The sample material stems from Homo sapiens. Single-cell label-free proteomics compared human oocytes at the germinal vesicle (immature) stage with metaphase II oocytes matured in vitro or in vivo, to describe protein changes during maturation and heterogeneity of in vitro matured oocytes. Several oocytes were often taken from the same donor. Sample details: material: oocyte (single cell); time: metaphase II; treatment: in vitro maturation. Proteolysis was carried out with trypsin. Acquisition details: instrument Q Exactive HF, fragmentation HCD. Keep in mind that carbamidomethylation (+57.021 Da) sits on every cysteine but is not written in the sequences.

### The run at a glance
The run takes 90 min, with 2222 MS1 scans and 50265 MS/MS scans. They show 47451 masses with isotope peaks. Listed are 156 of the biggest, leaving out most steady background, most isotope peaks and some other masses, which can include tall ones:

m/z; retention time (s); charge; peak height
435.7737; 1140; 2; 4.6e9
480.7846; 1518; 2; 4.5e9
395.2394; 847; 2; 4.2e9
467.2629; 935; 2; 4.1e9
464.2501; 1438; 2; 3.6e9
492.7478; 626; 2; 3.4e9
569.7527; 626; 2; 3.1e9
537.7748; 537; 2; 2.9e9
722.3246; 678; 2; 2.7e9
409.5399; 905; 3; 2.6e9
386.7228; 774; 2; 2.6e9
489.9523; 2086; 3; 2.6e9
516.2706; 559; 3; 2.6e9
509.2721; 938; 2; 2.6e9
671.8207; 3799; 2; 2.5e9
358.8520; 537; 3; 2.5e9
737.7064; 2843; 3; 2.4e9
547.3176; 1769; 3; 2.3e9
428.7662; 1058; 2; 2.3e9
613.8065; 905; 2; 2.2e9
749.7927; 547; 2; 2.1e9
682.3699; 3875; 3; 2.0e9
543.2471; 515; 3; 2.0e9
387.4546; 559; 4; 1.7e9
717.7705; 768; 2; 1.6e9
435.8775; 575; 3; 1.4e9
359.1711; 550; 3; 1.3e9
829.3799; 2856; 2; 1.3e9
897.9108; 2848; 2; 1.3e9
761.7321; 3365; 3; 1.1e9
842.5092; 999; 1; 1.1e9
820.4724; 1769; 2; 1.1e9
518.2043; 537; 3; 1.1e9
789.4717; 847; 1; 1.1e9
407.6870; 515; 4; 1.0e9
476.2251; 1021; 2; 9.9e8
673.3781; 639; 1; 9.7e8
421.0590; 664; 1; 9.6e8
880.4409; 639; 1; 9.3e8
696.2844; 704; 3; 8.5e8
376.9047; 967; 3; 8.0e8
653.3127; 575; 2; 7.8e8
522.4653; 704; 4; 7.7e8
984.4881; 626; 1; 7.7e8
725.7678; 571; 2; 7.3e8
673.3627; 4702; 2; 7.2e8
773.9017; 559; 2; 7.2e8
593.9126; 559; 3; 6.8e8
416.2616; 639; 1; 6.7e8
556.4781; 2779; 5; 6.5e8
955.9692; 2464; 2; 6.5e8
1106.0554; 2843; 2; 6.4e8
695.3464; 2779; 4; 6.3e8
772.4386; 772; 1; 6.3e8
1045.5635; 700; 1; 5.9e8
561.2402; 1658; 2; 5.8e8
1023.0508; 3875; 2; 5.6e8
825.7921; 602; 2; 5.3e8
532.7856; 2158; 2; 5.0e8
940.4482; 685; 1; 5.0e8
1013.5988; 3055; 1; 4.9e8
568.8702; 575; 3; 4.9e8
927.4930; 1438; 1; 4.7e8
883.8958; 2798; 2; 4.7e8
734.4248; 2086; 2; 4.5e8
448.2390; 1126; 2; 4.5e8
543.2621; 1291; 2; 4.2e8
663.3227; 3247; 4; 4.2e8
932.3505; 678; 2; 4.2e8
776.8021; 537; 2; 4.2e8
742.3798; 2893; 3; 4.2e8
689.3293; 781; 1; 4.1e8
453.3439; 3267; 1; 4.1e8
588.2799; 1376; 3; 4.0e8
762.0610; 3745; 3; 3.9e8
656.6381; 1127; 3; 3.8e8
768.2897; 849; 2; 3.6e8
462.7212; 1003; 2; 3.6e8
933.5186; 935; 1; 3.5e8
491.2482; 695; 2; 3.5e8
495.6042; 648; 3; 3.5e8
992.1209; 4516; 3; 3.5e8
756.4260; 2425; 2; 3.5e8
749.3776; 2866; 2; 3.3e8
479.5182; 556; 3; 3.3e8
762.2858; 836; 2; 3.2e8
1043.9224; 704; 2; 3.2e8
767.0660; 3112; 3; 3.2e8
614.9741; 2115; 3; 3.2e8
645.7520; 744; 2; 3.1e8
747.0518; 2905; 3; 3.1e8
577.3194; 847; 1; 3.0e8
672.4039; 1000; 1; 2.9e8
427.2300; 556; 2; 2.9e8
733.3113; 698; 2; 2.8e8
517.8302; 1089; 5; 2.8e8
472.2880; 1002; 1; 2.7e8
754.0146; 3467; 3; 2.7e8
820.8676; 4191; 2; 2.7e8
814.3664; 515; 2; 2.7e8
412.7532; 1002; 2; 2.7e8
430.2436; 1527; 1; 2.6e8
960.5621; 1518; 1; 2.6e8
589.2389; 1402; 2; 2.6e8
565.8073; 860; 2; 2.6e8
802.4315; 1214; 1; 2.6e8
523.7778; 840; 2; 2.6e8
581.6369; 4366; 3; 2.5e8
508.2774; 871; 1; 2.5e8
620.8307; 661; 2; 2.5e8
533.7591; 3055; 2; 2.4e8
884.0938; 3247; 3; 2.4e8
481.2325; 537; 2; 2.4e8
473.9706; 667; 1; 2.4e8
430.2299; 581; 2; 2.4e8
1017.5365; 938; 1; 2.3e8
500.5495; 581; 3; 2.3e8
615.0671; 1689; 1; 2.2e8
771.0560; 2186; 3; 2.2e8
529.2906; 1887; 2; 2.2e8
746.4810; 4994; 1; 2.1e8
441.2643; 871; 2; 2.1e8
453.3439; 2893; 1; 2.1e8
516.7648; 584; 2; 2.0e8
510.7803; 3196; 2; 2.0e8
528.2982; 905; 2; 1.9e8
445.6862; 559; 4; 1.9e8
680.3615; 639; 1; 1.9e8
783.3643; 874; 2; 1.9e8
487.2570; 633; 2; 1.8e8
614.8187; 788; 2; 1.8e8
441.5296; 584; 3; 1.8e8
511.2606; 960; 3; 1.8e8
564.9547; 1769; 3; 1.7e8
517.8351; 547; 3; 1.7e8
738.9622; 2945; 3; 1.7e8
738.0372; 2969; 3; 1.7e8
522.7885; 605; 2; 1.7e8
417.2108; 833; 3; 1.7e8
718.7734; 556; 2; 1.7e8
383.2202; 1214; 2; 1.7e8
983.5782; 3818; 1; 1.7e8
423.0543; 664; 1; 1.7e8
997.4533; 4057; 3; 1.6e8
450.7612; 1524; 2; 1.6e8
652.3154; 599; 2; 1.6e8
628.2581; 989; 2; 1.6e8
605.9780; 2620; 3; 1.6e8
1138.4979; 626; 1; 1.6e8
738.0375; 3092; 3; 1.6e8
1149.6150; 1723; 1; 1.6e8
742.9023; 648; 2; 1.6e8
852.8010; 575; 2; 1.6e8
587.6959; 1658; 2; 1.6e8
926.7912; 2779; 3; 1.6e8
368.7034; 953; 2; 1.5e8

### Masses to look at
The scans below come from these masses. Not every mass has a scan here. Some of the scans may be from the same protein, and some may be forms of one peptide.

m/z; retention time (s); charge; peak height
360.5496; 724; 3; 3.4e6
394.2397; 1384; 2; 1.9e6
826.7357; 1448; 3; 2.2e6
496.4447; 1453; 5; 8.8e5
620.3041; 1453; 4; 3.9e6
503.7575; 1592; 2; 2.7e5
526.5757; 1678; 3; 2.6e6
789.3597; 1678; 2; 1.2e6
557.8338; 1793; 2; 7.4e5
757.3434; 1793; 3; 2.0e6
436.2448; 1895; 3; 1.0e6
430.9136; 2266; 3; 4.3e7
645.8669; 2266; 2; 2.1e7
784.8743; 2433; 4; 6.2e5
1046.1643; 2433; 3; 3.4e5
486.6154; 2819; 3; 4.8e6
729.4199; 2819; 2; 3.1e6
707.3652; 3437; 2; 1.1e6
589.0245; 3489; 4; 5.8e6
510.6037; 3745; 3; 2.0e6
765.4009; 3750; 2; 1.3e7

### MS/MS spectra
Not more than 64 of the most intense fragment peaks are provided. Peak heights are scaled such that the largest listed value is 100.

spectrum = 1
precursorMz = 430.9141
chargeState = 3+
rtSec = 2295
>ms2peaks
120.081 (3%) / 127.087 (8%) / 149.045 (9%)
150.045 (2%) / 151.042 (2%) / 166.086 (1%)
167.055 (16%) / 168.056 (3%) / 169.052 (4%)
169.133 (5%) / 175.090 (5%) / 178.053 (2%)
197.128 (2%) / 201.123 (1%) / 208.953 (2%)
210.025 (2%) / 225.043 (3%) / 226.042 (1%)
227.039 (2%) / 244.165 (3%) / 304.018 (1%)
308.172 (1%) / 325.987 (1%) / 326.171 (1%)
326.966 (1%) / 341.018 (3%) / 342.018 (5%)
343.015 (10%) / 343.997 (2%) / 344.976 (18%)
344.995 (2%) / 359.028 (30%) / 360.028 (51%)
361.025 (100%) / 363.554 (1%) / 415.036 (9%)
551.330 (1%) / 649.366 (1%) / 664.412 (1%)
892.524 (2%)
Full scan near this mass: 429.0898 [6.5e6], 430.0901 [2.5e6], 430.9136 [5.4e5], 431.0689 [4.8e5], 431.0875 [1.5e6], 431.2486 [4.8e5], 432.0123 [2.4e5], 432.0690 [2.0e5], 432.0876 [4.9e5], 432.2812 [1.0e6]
Match: AMPVEVLGHLPK
Posterior probability: 90%
From: KH domain-containing protein 3 (KHDC3L, Q587J8)
Interpreted peaks: 244.165: y2; 551.330: y5; 664.412: y6; 892.524: y8; 363.554: y10^3; 175.090: a2

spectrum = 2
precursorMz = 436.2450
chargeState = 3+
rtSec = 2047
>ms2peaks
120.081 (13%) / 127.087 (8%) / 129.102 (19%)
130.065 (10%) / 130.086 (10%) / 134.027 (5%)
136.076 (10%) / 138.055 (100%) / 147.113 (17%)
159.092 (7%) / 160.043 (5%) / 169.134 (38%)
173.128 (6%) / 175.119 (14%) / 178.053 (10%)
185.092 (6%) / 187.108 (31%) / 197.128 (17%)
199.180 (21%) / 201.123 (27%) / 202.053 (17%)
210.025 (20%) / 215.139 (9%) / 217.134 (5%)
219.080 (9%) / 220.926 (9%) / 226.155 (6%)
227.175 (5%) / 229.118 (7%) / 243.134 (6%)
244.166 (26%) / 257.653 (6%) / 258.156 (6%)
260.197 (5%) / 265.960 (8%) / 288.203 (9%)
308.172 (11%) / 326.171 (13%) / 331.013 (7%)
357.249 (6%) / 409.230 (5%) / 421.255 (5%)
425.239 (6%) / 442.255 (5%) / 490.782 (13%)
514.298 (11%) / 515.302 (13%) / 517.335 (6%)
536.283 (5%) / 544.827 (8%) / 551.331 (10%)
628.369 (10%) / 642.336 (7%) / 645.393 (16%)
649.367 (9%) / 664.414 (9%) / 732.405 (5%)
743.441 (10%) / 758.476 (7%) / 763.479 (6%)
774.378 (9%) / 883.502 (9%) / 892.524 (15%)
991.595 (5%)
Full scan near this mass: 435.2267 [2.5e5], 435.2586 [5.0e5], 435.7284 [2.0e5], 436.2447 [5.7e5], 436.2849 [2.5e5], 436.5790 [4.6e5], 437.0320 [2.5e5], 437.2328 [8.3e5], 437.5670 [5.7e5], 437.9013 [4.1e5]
Against scan 1, this peptide measures about 15.99 Da heavier. The peaks in common include that scan's y2, y5, y6 and y8.
Match: AM[Oxidation]PVEVLGHLPK
Posterior probability: 99%
From: KH domain-containing protein 3 (KHDC3L, Q587J8)
Interpreted peaks: 147.113: y1; 244.166: y2; 357.249: y3; 551.331: y5; 664.414: y6; 763.479: y7; 892.524: y8; 991.595: y9; 544.827: y10^2; 219.080: b2; 129.102: y1-18; 130.086: y1-17; 226.155: y2-18

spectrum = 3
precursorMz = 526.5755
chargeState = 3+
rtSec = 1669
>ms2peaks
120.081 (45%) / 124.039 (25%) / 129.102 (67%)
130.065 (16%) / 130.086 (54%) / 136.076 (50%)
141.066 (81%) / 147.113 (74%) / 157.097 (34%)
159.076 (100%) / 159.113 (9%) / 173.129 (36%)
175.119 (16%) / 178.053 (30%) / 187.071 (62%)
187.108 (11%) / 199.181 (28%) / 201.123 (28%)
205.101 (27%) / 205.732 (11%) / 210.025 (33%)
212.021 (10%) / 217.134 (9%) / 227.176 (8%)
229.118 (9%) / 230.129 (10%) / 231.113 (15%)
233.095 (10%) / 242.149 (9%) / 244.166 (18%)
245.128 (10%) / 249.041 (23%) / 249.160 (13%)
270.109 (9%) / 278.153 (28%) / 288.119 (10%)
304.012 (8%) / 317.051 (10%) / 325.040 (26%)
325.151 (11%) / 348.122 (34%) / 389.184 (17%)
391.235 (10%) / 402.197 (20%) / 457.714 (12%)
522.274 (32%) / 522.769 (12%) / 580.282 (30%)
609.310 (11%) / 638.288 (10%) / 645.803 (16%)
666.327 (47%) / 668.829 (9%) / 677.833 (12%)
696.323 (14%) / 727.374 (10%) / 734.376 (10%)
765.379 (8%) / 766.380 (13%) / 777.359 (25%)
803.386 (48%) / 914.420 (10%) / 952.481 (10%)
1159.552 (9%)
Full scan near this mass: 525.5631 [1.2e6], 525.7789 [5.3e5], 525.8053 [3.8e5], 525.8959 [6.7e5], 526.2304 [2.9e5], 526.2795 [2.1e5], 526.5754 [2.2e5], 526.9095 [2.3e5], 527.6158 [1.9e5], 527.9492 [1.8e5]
Match: GETMDLQHGSPFMK
Posterior probability: 99%
From: L-lactate dehydrogenase A-like 6A (LDHAL6A, Q6ZMR3)
Interpreted peaks: 147.113: y1; 278.153: y2; 522.274: y4; 609.310: y5; 666.327: y6; 803.386: y7; 402.197: y7^2; 522.769: y9^2; 1159.552: y10; 580.282: y10^2; 645.803: y11^2; 696.323: y12^2; 187.071: b2; 288.119: b3; 129.102: y1-18; 130.086: y1-17; 325.151: y6-17^2; 914.420: y8-17; 457.714: y8-17^2; 270.109: b3-18; 159.076: a2; 201.123: int DL-28; 205.101: int TM-28; 217.134: int PF-28; 229.118: int DL; 233.095: int TM; 242.149: int LQ; 245.128: int PF; 348.122: int TMD; 389.184: int GSPF; 120.081: imm F

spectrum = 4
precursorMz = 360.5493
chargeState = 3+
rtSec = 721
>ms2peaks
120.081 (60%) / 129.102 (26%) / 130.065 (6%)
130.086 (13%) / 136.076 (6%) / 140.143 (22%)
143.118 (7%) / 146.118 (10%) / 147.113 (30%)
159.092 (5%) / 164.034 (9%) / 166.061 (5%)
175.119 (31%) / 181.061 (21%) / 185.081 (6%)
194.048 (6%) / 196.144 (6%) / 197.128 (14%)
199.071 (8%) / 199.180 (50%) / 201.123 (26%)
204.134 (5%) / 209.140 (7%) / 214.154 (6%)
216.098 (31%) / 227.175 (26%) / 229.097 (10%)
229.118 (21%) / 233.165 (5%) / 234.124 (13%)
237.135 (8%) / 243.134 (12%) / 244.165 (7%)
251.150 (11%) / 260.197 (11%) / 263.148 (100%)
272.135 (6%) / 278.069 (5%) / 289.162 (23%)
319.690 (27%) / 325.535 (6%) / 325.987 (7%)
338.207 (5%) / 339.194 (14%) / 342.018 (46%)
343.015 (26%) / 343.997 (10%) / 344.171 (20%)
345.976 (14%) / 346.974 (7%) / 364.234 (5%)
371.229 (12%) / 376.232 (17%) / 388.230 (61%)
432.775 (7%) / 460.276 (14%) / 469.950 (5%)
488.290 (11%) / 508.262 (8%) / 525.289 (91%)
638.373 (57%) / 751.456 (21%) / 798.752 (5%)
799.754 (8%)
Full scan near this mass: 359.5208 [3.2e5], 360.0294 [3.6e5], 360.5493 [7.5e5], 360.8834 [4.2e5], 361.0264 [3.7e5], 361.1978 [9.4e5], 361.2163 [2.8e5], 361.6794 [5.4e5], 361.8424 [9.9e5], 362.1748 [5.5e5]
Match: SQILIHVNR
Posterior probability: 99%
From: KH domain-containing protein 3 (KHDC3L, Q587J8)
Interpreted peaks: 175.119: y1; 289.162: y2; 388.230: y3; 525.289: y4; 263.148: y4^2; 638.373: y5; 319.690: y5^2; 751.456: y6; 376.232: y6^2; 432.775: y7^2; 216.098: b2; 272.135: y2-17; 508.262: y4-17; 488.290: y8-17^2; 199.071: b2-17; 199.180: int IL-28; 209.140: int HV-28; 227.175: int IL; 237.135: int HV; 251.150: int IH; 364.234: int LIH

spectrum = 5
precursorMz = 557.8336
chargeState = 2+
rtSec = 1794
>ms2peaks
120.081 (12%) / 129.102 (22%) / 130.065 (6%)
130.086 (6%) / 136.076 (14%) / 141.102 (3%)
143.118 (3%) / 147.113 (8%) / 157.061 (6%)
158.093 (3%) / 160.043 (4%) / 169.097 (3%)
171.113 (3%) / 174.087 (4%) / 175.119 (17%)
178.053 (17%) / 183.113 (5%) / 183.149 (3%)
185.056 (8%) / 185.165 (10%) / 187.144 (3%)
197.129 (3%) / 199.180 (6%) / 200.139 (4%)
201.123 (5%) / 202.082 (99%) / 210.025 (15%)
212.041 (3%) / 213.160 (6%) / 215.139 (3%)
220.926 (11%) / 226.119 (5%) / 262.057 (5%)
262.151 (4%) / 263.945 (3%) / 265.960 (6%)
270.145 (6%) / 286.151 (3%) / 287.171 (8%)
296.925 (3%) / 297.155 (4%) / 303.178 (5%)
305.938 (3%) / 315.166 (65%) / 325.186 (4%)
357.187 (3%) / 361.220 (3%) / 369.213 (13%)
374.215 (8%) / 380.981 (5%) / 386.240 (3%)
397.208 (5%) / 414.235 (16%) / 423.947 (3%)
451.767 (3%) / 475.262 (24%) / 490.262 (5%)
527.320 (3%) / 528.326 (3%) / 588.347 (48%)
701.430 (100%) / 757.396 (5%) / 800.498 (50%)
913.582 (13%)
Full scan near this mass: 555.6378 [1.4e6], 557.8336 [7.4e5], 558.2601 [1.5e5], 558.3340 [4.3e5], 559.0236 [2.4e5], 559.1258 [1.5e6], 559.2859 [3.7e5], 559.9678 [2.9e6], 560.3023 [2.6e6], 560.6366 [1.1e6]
Match: SNLVIITAGAR
Posterior probability: 99%
From: L-lactate dehydrogenase A-like 6A (LDHAL6A, Q6ZMR3) (or a close relative)
Interpreted peaks: 175.119: y1; 303.178: y3; 374.215: y4; 475.262: y5; 588.347: y6; 701.430: y7; 800.498: y8; 913.582: y9; 202.082: b2; 315.166: b3; 414.235: b4; 527.320: b5; 158.093: y1-17; 286.151: y3-17; 357.187: y4-17; 185.056: b2-17; 297.155: b3-18; 397.208: b4-17; 174.087: a2; 287.171: a3; 386.240: a4; 185.165: int LV-28; 187.144: int IT-28; 197.129: int IT-18; 213.160: int LV; 215.139: int IT

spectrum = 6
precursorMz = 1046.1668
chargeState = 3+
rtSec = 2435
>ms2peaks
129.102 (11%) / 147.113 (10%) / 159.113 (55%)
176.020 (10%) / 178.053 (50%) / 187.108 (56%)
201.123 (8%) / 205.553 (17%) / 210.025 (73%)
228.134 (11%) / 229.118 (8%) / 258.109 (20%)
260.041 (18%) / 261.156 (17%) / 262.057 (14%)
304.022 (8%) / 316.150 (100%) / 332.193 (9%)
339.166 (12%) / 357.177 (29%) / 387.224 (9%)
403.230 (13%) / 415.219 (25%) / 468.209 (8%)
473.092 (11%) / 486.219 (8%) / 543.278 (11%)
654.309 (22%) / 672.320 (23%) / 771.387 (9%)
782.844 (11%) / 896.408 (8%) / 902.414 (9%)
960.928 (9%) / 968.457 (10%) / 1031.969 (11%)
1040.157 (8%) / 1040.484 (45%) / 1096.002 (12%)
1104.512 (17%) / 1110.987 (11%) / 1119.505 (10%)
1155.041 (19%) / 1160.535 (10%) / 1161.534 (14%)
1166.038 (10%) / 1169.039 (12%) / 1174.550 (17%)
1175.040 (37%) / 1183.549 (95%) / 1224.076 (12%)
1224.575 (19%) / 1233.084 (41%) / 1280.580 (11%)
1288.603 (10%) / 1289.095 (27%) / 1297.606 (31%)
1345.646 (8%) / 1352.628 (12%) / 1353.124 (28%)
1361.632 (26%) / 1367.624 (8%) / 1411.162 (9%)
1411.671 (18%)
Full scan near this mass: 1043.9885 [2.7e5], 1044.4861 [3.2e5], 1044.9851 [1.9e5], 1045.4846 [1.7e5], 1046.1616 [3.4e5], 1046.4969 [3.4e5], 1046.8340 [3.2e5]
Match: SVEVQEVGTQGSPVEVQEAGTQQSLQAANK and a potassium ion in place of a proton (+37.956 Da), position not fixed by the fragments
Posterior probability: 90%
From: KH domain-containing protein 3 (KHDC3L, Q587J8)
Interpreted peaks: 147.113: y1; 261.156: y2; 332.193: y3; 403.230: y4; 968.457: y18^2; 1040.484: y20^2; 1104.512: y21^2; 1155.041: y22^2; 1183.549: y23^2; 1233.084: y24^2; 1297.606: y25^2; 1361.632: y26^2; 1411.162: y27^2; 187.108: b2; 316.150: b3; 415.219: b4; 543.278: b5; 672.320: b6; 771.387: b7; 129.102: y1-18; 1031.969: y20-17^2; 1096.002: y21-17^2; 1174.550: y23-18^2; 1175.040: y23-17^2; 1224.076: y24-18^2; 1224.575: y24-17^2; 1288.603: y25-18^2; 1289.095: y25-17^2; 1352.628: y26-18^2; 1353.124: y26-17^2; 654.309: b6-18; 159.113: a2; 387.224: a4; 1040.157: prec-18^3; 201.123: int SL; 228.134: int VQ; 229.118: int VE; 258.109: int QE; 339.166: int EVQ-18; 357.177: int EVQ; 486.219: int EVQE; 1411.671: y27^2 M+1

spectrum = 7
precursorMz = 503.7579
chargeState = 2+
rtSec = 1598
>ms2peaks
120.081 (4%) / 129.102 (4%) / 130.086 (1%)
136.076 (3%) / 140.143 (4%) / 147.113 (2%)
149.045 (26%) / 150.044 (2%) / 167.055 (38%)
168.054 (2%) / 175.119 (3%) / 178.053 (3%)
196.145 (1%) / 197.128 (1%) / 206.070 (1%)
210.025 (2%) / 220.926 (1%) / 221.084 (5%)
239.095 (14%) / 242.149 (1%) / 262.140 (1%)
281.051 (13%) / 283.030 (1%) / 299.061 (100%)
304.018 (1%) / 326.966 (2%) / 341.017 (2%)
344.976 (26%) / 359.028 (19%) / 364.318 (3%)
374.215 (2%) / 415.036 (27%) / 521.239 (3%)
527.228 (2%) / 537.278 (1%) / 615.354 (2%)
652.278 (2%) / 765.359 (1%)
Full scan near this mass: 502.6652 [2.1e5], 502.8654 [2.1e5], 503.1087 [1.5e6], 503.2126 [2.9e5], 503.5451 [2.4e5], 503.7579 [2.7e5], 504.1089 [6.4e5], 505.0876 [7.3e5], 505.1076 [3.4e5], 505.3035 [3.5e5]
Match: QLLMGMADK
Posterior probability: 90%
From: Sorting nexin-30 (SNX30, Q5VWJ9)
Interpreted peaks: 147.113: y1; 262.140: y2; 521.239: y5; 652.278: y6; 765.359: y7; 242.149: b2; 129.102: y1-18; 130.086: y1-17

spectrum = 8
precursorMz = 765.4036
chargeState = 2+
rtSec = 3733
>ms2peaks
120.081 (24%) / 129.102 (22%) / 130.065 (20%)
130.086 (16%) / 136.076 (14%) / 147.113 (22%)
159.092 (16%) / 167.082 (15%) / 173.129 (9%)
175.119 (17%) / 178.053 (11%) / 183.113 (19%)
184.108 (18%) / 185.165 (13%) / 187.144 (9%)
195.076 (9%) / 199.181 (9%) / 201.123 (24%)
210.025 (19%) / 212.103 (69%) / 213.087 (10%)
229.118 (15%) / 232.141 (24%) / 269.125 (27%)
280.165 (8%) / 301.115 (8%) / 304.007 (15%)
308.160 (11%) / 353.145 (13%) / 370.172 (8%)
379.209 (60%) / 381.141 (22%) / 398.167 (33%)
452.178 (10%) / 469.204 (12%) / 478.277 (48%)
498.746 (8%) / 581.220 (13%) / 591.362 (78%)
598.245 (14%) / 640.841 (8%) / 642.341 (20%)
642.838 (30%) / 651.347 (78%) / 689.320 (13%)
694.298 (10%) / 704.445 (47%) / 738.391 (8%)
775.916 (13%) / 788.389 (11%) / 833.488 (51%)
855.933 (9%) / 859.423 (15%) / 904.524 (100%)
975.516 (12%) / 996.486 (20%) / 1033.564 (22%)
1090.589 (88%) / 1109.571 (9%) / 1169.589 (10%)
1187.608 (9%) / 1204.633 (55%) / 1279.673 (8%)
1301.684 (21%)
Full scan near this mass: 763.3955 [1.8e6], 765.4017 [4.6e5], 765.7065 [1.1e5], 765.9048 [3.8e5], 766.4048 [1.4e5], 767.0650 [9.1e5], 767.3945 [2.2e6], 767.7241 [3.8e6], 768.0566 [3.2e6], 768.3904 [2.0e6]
Match: LDPNGEAEILVFGR
Posterior probability: 99%
From: KH domain-containing protein 3 (KHDC3L, Q587J8)
Interpreted peaks: 175.119: y1; 232.141: y2; 379.209: y3; 478.277: y4; 591.362: y5; 704.445: y6; 833.488: y7; 904.524: y8; 1033.564: y9; 1090.589: y10; 1204.633: y11; 1301.684: y12; 651.347: y12^2; 229.118: b2; 1187.608: y11-17; 642.341: y12-18^2; 642.838: y12-17^2; 308.160: b3-18; 201.123: a2; 184.108: int PN-28; 212.103: int PN; 213.087: int DP; 269.125: int PNG; 301.115: int NGE; 398.167: int PNGE; 469.204: int PNGEA; 598.245: int PNGEAE; 120.081: imm F

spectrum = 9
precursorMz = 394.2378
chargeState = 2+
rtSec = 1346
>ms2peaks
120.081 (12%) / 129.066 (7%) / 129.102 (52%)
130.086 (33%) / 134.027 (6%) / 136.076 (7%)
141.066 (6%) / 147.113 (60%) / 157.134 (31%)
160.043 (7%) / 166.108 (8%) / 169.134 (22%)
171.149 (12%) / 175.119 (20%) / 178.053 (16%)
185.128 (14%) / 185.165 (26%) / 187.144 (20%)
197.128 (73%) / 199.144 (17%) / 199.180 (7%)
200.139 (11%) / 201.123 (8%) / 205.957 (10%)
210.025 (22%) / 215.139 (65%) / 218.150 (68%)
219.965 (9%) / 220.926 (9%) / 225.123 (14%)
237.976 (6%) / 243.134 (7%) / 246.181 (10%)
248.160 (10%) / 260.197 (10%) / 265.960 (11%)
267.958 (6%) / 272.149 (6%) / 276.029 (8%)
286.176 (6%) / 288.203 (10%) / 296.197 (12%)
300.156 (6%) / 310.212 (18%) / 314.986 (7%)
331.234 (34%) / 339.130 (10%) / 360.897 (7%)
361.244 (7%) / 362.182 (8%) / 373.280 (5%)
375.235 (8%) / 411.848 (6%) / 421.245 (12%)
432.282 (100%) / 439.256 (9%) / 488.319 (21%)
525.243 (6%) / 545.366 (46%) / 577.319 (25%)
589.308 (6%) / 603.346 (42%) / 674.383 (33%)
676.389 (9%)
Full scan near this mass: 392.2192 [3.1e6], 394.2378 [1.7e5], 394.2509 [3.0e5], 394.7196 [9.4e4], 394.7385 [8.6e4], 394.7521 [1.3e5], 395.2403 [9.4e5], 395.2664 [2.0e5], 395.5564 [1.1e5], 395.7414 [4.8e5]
Match: LADLSLR
Posterior probability: 99%
From: WASH complex subunit 3 (WASHC3, Q9Y3C0)
Interpreted peaks: 175.119: y1; 288.203: y2; 375.235: y3; 488.319: y4; 603.346: y5; 674.383: y6; 185.128: b2; 300.156: b3; 157.134: a2

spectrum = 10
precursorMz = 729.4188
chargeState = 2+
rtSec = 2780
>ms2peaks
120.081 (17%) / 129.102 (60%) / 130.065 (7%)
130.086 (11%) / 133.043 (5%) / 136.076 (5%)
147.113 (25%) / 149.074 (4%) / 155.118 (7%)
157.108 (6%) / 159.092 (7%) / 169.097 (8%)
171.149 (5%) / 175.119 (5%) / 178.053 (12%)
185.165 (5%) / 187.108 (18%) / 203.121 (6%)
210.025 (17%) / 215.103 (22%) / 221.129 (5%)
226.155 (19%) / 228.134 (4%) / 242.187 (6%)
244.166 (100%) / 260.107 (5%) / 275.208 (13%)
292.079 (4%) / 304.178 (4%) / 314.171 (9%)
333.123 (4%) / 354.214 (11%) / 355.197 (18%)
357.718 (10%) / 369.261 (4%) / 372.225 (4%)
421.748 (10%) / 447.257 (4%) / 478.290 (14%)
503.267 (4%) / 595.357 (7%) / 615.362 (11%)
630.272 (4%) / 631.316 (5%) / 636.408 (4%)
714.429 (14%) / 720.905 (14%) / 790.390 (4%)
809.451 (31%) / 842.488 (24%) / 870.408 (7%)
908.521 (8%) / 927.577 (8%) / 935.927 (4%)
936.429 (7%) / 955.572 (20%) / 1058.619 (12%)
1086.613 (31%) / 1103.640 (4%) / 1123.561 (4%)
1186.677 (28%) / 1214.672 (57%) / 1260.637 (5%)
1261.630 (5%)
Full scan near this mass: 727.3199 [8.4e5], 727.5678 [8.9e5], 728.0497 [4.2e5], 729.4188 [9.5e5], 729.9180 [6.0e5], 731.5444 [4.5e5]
Match: RFPTLVQLMQPK
Posterior probability: 99%
From: KH domain-containing protein 3 (KHDC3L, Q587J8)
Interpreted peaks: 147.113: y1; 244.166: y2; 372.225: y3; 503.267: y4; 304.178: b2; 615.362: b5; 714.429: b6; 357.718: b6^2; 842.488: b7; 421.748: b7^2; 955.572: b8; 478.290: b8^2; 1086.613: b9; 1214.672: b10; 129.102: y1-18; 130.086: y1-17; 226.155: y2-18; 354.214: y3-18; 355.197: y3-17; 927.577: a8; 1058.619: a9; 1186.677: a10; 720.905: prec-17^2; 228.134: int VQ; 260.107: int MQ; 120.081: imm F

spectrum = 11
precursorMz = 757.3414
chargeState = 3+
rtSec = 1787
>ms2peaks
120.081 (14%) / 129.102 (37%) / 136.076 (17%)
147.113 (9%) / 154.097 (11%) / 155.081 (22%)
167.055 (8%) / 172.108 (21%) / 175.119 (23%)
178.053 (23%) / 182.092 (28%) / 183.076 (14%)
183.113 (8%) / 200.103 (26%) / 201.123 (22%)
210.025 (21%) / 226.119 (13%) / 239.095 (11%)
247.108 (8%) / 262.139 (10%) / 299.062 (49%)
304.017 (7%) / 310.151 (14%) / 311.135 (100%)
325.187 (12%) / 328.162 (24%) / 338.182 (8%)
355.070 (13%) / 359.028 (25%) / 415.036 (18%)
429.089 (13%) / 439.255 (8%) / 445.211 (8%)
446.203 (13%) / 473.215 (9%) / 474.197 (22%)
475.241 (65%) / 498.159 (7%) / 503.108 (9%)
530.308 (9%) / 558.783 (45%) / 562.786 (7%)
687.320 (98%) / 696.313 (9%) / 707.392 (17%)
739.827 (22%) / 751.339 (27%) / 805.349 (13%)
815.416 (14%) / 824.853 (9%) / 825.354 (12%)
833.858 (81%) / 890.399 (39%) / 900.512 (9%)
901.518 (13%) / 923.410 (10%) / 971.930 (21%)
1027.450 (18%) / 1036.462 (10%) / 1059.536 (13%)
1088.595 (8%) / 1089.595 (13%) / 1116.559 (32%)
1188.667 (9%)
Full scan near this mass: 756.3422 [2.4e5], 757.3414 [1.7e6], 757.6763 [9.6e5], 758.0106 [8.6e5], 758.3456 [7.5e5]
Match: QAQYLGMSCDGPFKPDHYR
Posterior probability: 99%
From: Adenosylhomocysteinase (AHCY, P23526)
Interpreted peaks: 175.119: y1; 338.182: y2; 475.241: y3; 687.320: y5; 815.416: y6; 1059.536: y8; 1116.559: y9; 558.783: y9^2; 696.313: y11^2; 739.827: y12^2; 805.349: y13^2; 833.858: y14^2; 890.399: y15^2; 971.930: y16^2; 200.103: b2; 328.162: b3; 824.853: y14-18^2; 1027.450: y17-17^2; 182.092: b2-18; 183.076: b2-17; 310.151: b3-18; 311.135: b3-17; 473.215: b4-18; 474.197: b4-17; 172.108: a2; 751.339: prec-18^3; 155.081: int GP; 120.081: imm F; 136.076: imm Y; 825.354: y14-18^2 M+1

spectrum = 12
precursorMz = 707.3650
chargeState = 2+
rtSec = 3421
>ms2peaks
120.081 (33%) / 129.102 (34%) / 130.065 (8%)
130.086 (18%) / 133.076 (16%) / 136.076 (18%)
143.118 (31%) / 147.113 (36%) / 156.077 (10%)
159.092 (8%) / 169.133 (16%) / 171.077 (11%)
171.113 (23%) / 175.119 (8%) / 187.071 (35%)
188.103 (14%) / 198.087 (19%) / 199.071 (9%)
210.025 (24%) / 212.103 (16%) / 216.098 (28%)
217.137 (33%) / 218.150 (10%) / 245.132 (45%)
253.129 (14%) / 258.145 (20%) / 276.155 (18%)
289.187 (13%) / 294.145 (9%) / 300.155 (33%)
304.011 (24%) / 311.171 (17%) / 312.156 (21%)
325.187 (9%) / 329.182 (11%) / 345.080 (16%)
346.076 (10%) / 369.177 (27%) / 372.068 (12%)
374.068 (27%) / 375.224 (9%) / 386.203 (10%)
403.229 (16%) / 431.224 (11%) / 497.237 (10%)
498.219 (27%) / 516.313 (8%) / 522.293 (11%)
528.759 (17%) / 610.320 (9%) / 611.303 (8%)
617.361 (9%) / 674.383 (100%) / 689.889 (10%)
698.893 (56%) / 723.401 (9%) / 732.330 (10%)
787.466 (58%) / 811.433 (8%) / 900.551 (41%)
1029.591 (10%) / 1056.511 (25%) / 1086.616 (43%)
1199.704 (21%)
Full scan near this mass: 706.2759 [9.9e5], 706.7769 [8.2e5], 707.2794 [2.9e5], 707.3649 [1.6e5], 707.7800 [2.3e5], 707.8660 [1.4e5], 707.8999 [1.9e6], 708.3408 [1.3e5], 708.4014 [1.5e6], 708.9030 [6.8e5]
Match: LMIPNITQYSPH
Posterior probability: 70%
Close rivals: something else (30%)
From: L-lactate dehydrogenase A-like 6A (LDHAL6A, Q6ZMR3), if the peptide is right
Interpreted peaks: 156.077: y1; 253.129: y2; 732.330: y6; 1056.511: y9; 528.759: y9^2; 245.132: b2; 217.137: a2; 136.076: imm Y

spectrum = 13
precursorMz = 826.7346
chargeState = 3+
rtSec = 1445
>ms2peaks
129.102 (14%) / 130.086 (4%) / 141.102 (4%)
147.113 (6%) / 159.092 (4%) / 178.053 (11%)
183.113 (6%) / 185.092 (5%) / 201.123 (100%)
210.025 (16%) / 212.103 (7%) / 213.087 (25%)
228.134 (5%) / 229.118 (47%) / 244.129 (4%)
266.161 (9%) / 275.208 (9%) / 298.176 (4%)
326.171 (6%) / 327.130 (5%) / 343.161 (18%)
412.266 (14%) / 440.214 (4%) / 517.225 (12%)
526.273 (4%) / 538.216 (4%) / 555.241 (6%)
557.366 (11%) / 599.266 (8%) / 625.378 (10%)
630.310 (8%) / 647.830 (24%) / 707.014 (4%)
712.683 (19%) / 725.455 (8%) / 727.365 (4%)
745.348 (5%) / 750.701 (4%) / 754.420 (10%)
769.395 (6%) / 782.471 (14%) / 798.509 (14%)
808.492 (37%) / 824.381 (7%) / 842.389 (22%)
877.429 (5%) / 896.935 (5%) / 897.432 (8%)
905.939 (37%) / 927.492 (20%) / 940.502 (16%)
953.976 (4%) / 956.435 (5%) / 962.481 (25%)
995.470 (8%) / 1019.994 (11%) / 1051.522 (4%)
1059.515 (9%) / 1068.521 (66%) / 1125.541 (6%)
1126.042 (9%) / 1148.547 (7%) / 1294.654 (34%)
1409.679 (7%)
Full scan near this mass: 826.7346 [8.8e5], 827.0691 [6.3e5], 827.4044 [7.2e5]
Match: DLNPDIGTDKDPEQWENVHKK
Posterior probability: 99%
From: L-lactate dehydrogenase A-like 6A (LDHAL6A, Q6ZMR3)
Interpreted peaks: 147.113: y1; 275.208: y2; 412.266: y3; 625.378: y5; 754.420: y6; 940.502: y7; 1294.654: y10; 647.830: y10^2; 1409.679: y11; 769.395: y12^2; 877.429: y14^2; 905.939: y15^2; 962.481: y16^2; 1019.994: y17^2; 1068.521: y18^2; 712.683: y18^3; 1125.541: y19^2; 750.701: y19^3; 229.118: b2; 343.161: b3; 440.214: b4; 555.241: b5; 129.102: y1-18; 130.086: y1-17; 526.273: y8-17^2; 896.935: y15-18^2; 897.432: y15-17^2; 953.976: y16-17^2; 1059.515: y18-18^2; 538.216: b5-17; 201.123: a2; 185.092: int PD-28; 212.103: int NP; 213.087: int PD; 228.134: int LN; 244.129: int DK; 266.161: int HK; 326.171: int PDI; 327.130: int NPD; 599.266: int PDIGTD; 159.092: imm W; 1126.042: y19^2 M+1

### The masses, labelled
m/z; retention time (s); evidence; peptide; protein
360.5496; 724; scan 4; SQILIHVNR; KHDC3L
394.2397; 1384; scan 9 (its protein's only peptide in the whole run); LADLSLR; WASHC3 (rests on one peptide)
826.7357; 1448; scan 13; DLNPDIGTDKDPEQWENVHKK; LDHAL6A
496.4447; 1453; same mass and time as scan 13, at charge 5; DLNPDIGTDKDPEQWENVHKK; LDHAL6A
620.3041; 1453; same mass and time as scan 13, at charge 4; DLNPDIGTDKDPEQWENVHKK; LDHAL6A
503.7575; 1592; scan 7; QLLMGMADK; SNX30
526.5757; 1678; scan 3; GETMDLQHGSPFMK; LDHAL6A
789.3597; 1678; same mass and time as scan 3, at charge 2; GETMDLQHGSPFMK; LDHAL6A
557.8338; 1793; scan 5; SNLVIITAGAR; LDHAL6A (or a close relative)
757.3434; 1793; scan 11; QAQYLGMSCDGPFKPDHYR; AHCY
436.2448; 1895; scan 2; AM[Oxidation]PVEVLGHLPK; KHDC3L
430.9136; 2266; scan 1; AMPVEVLGHLPK; KHDC3L
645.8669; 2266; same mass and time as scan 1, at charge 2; AMPVEVLGHLPK; KHDC3L
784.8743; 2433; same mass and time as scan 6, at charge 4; SVEVQEVGTQGSPVEVQEAGTQQSLQAANK with a potassium ion in place of a proton (+37.956 Da); the site is not settled; KHDC3L
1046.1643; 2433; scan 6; SVEVQEVGTQGSPVEVQEAGTQQSLQAANK and a potassium ion in place of a proton (+37.956 Da), position not fixed by the fragments; KHDC3L
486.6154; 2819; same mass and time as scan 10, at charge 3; RFPTLVQLMQPK; KHDC3L
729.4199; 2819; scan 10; RFPTLVQLMQPK; KHDC3L
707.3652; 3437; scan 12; LMIPNITQYSPH (uncertain); LDHAL6A, if the peptide is right
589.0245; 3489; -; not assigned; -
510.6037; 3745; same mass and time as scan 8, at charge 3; LDPNGEAEILVFGR; KHDC3L
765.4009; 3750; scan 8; LDPNGEAEILVFGR; KHDC3L

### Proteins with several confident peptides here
- Scans 1, 2, 4, 6, 8 and 10: 5 peptides of KH domain-containing protein 3 (KHDC3L, Q587J8). These scans cover residues 6-29, 70-92 and 159-188 of its 217 residues.
- Scans 3, 5 and 13: 3 peptides of L-lactate dehydrogenase A-like 6A (LDHAL6A, Q6ZMR3). These scans cover residues 60-73, 89-99 and 213-233 of its 332 residues. 1 of the peptides could also come from a close relative. Scan 12 may belong here too.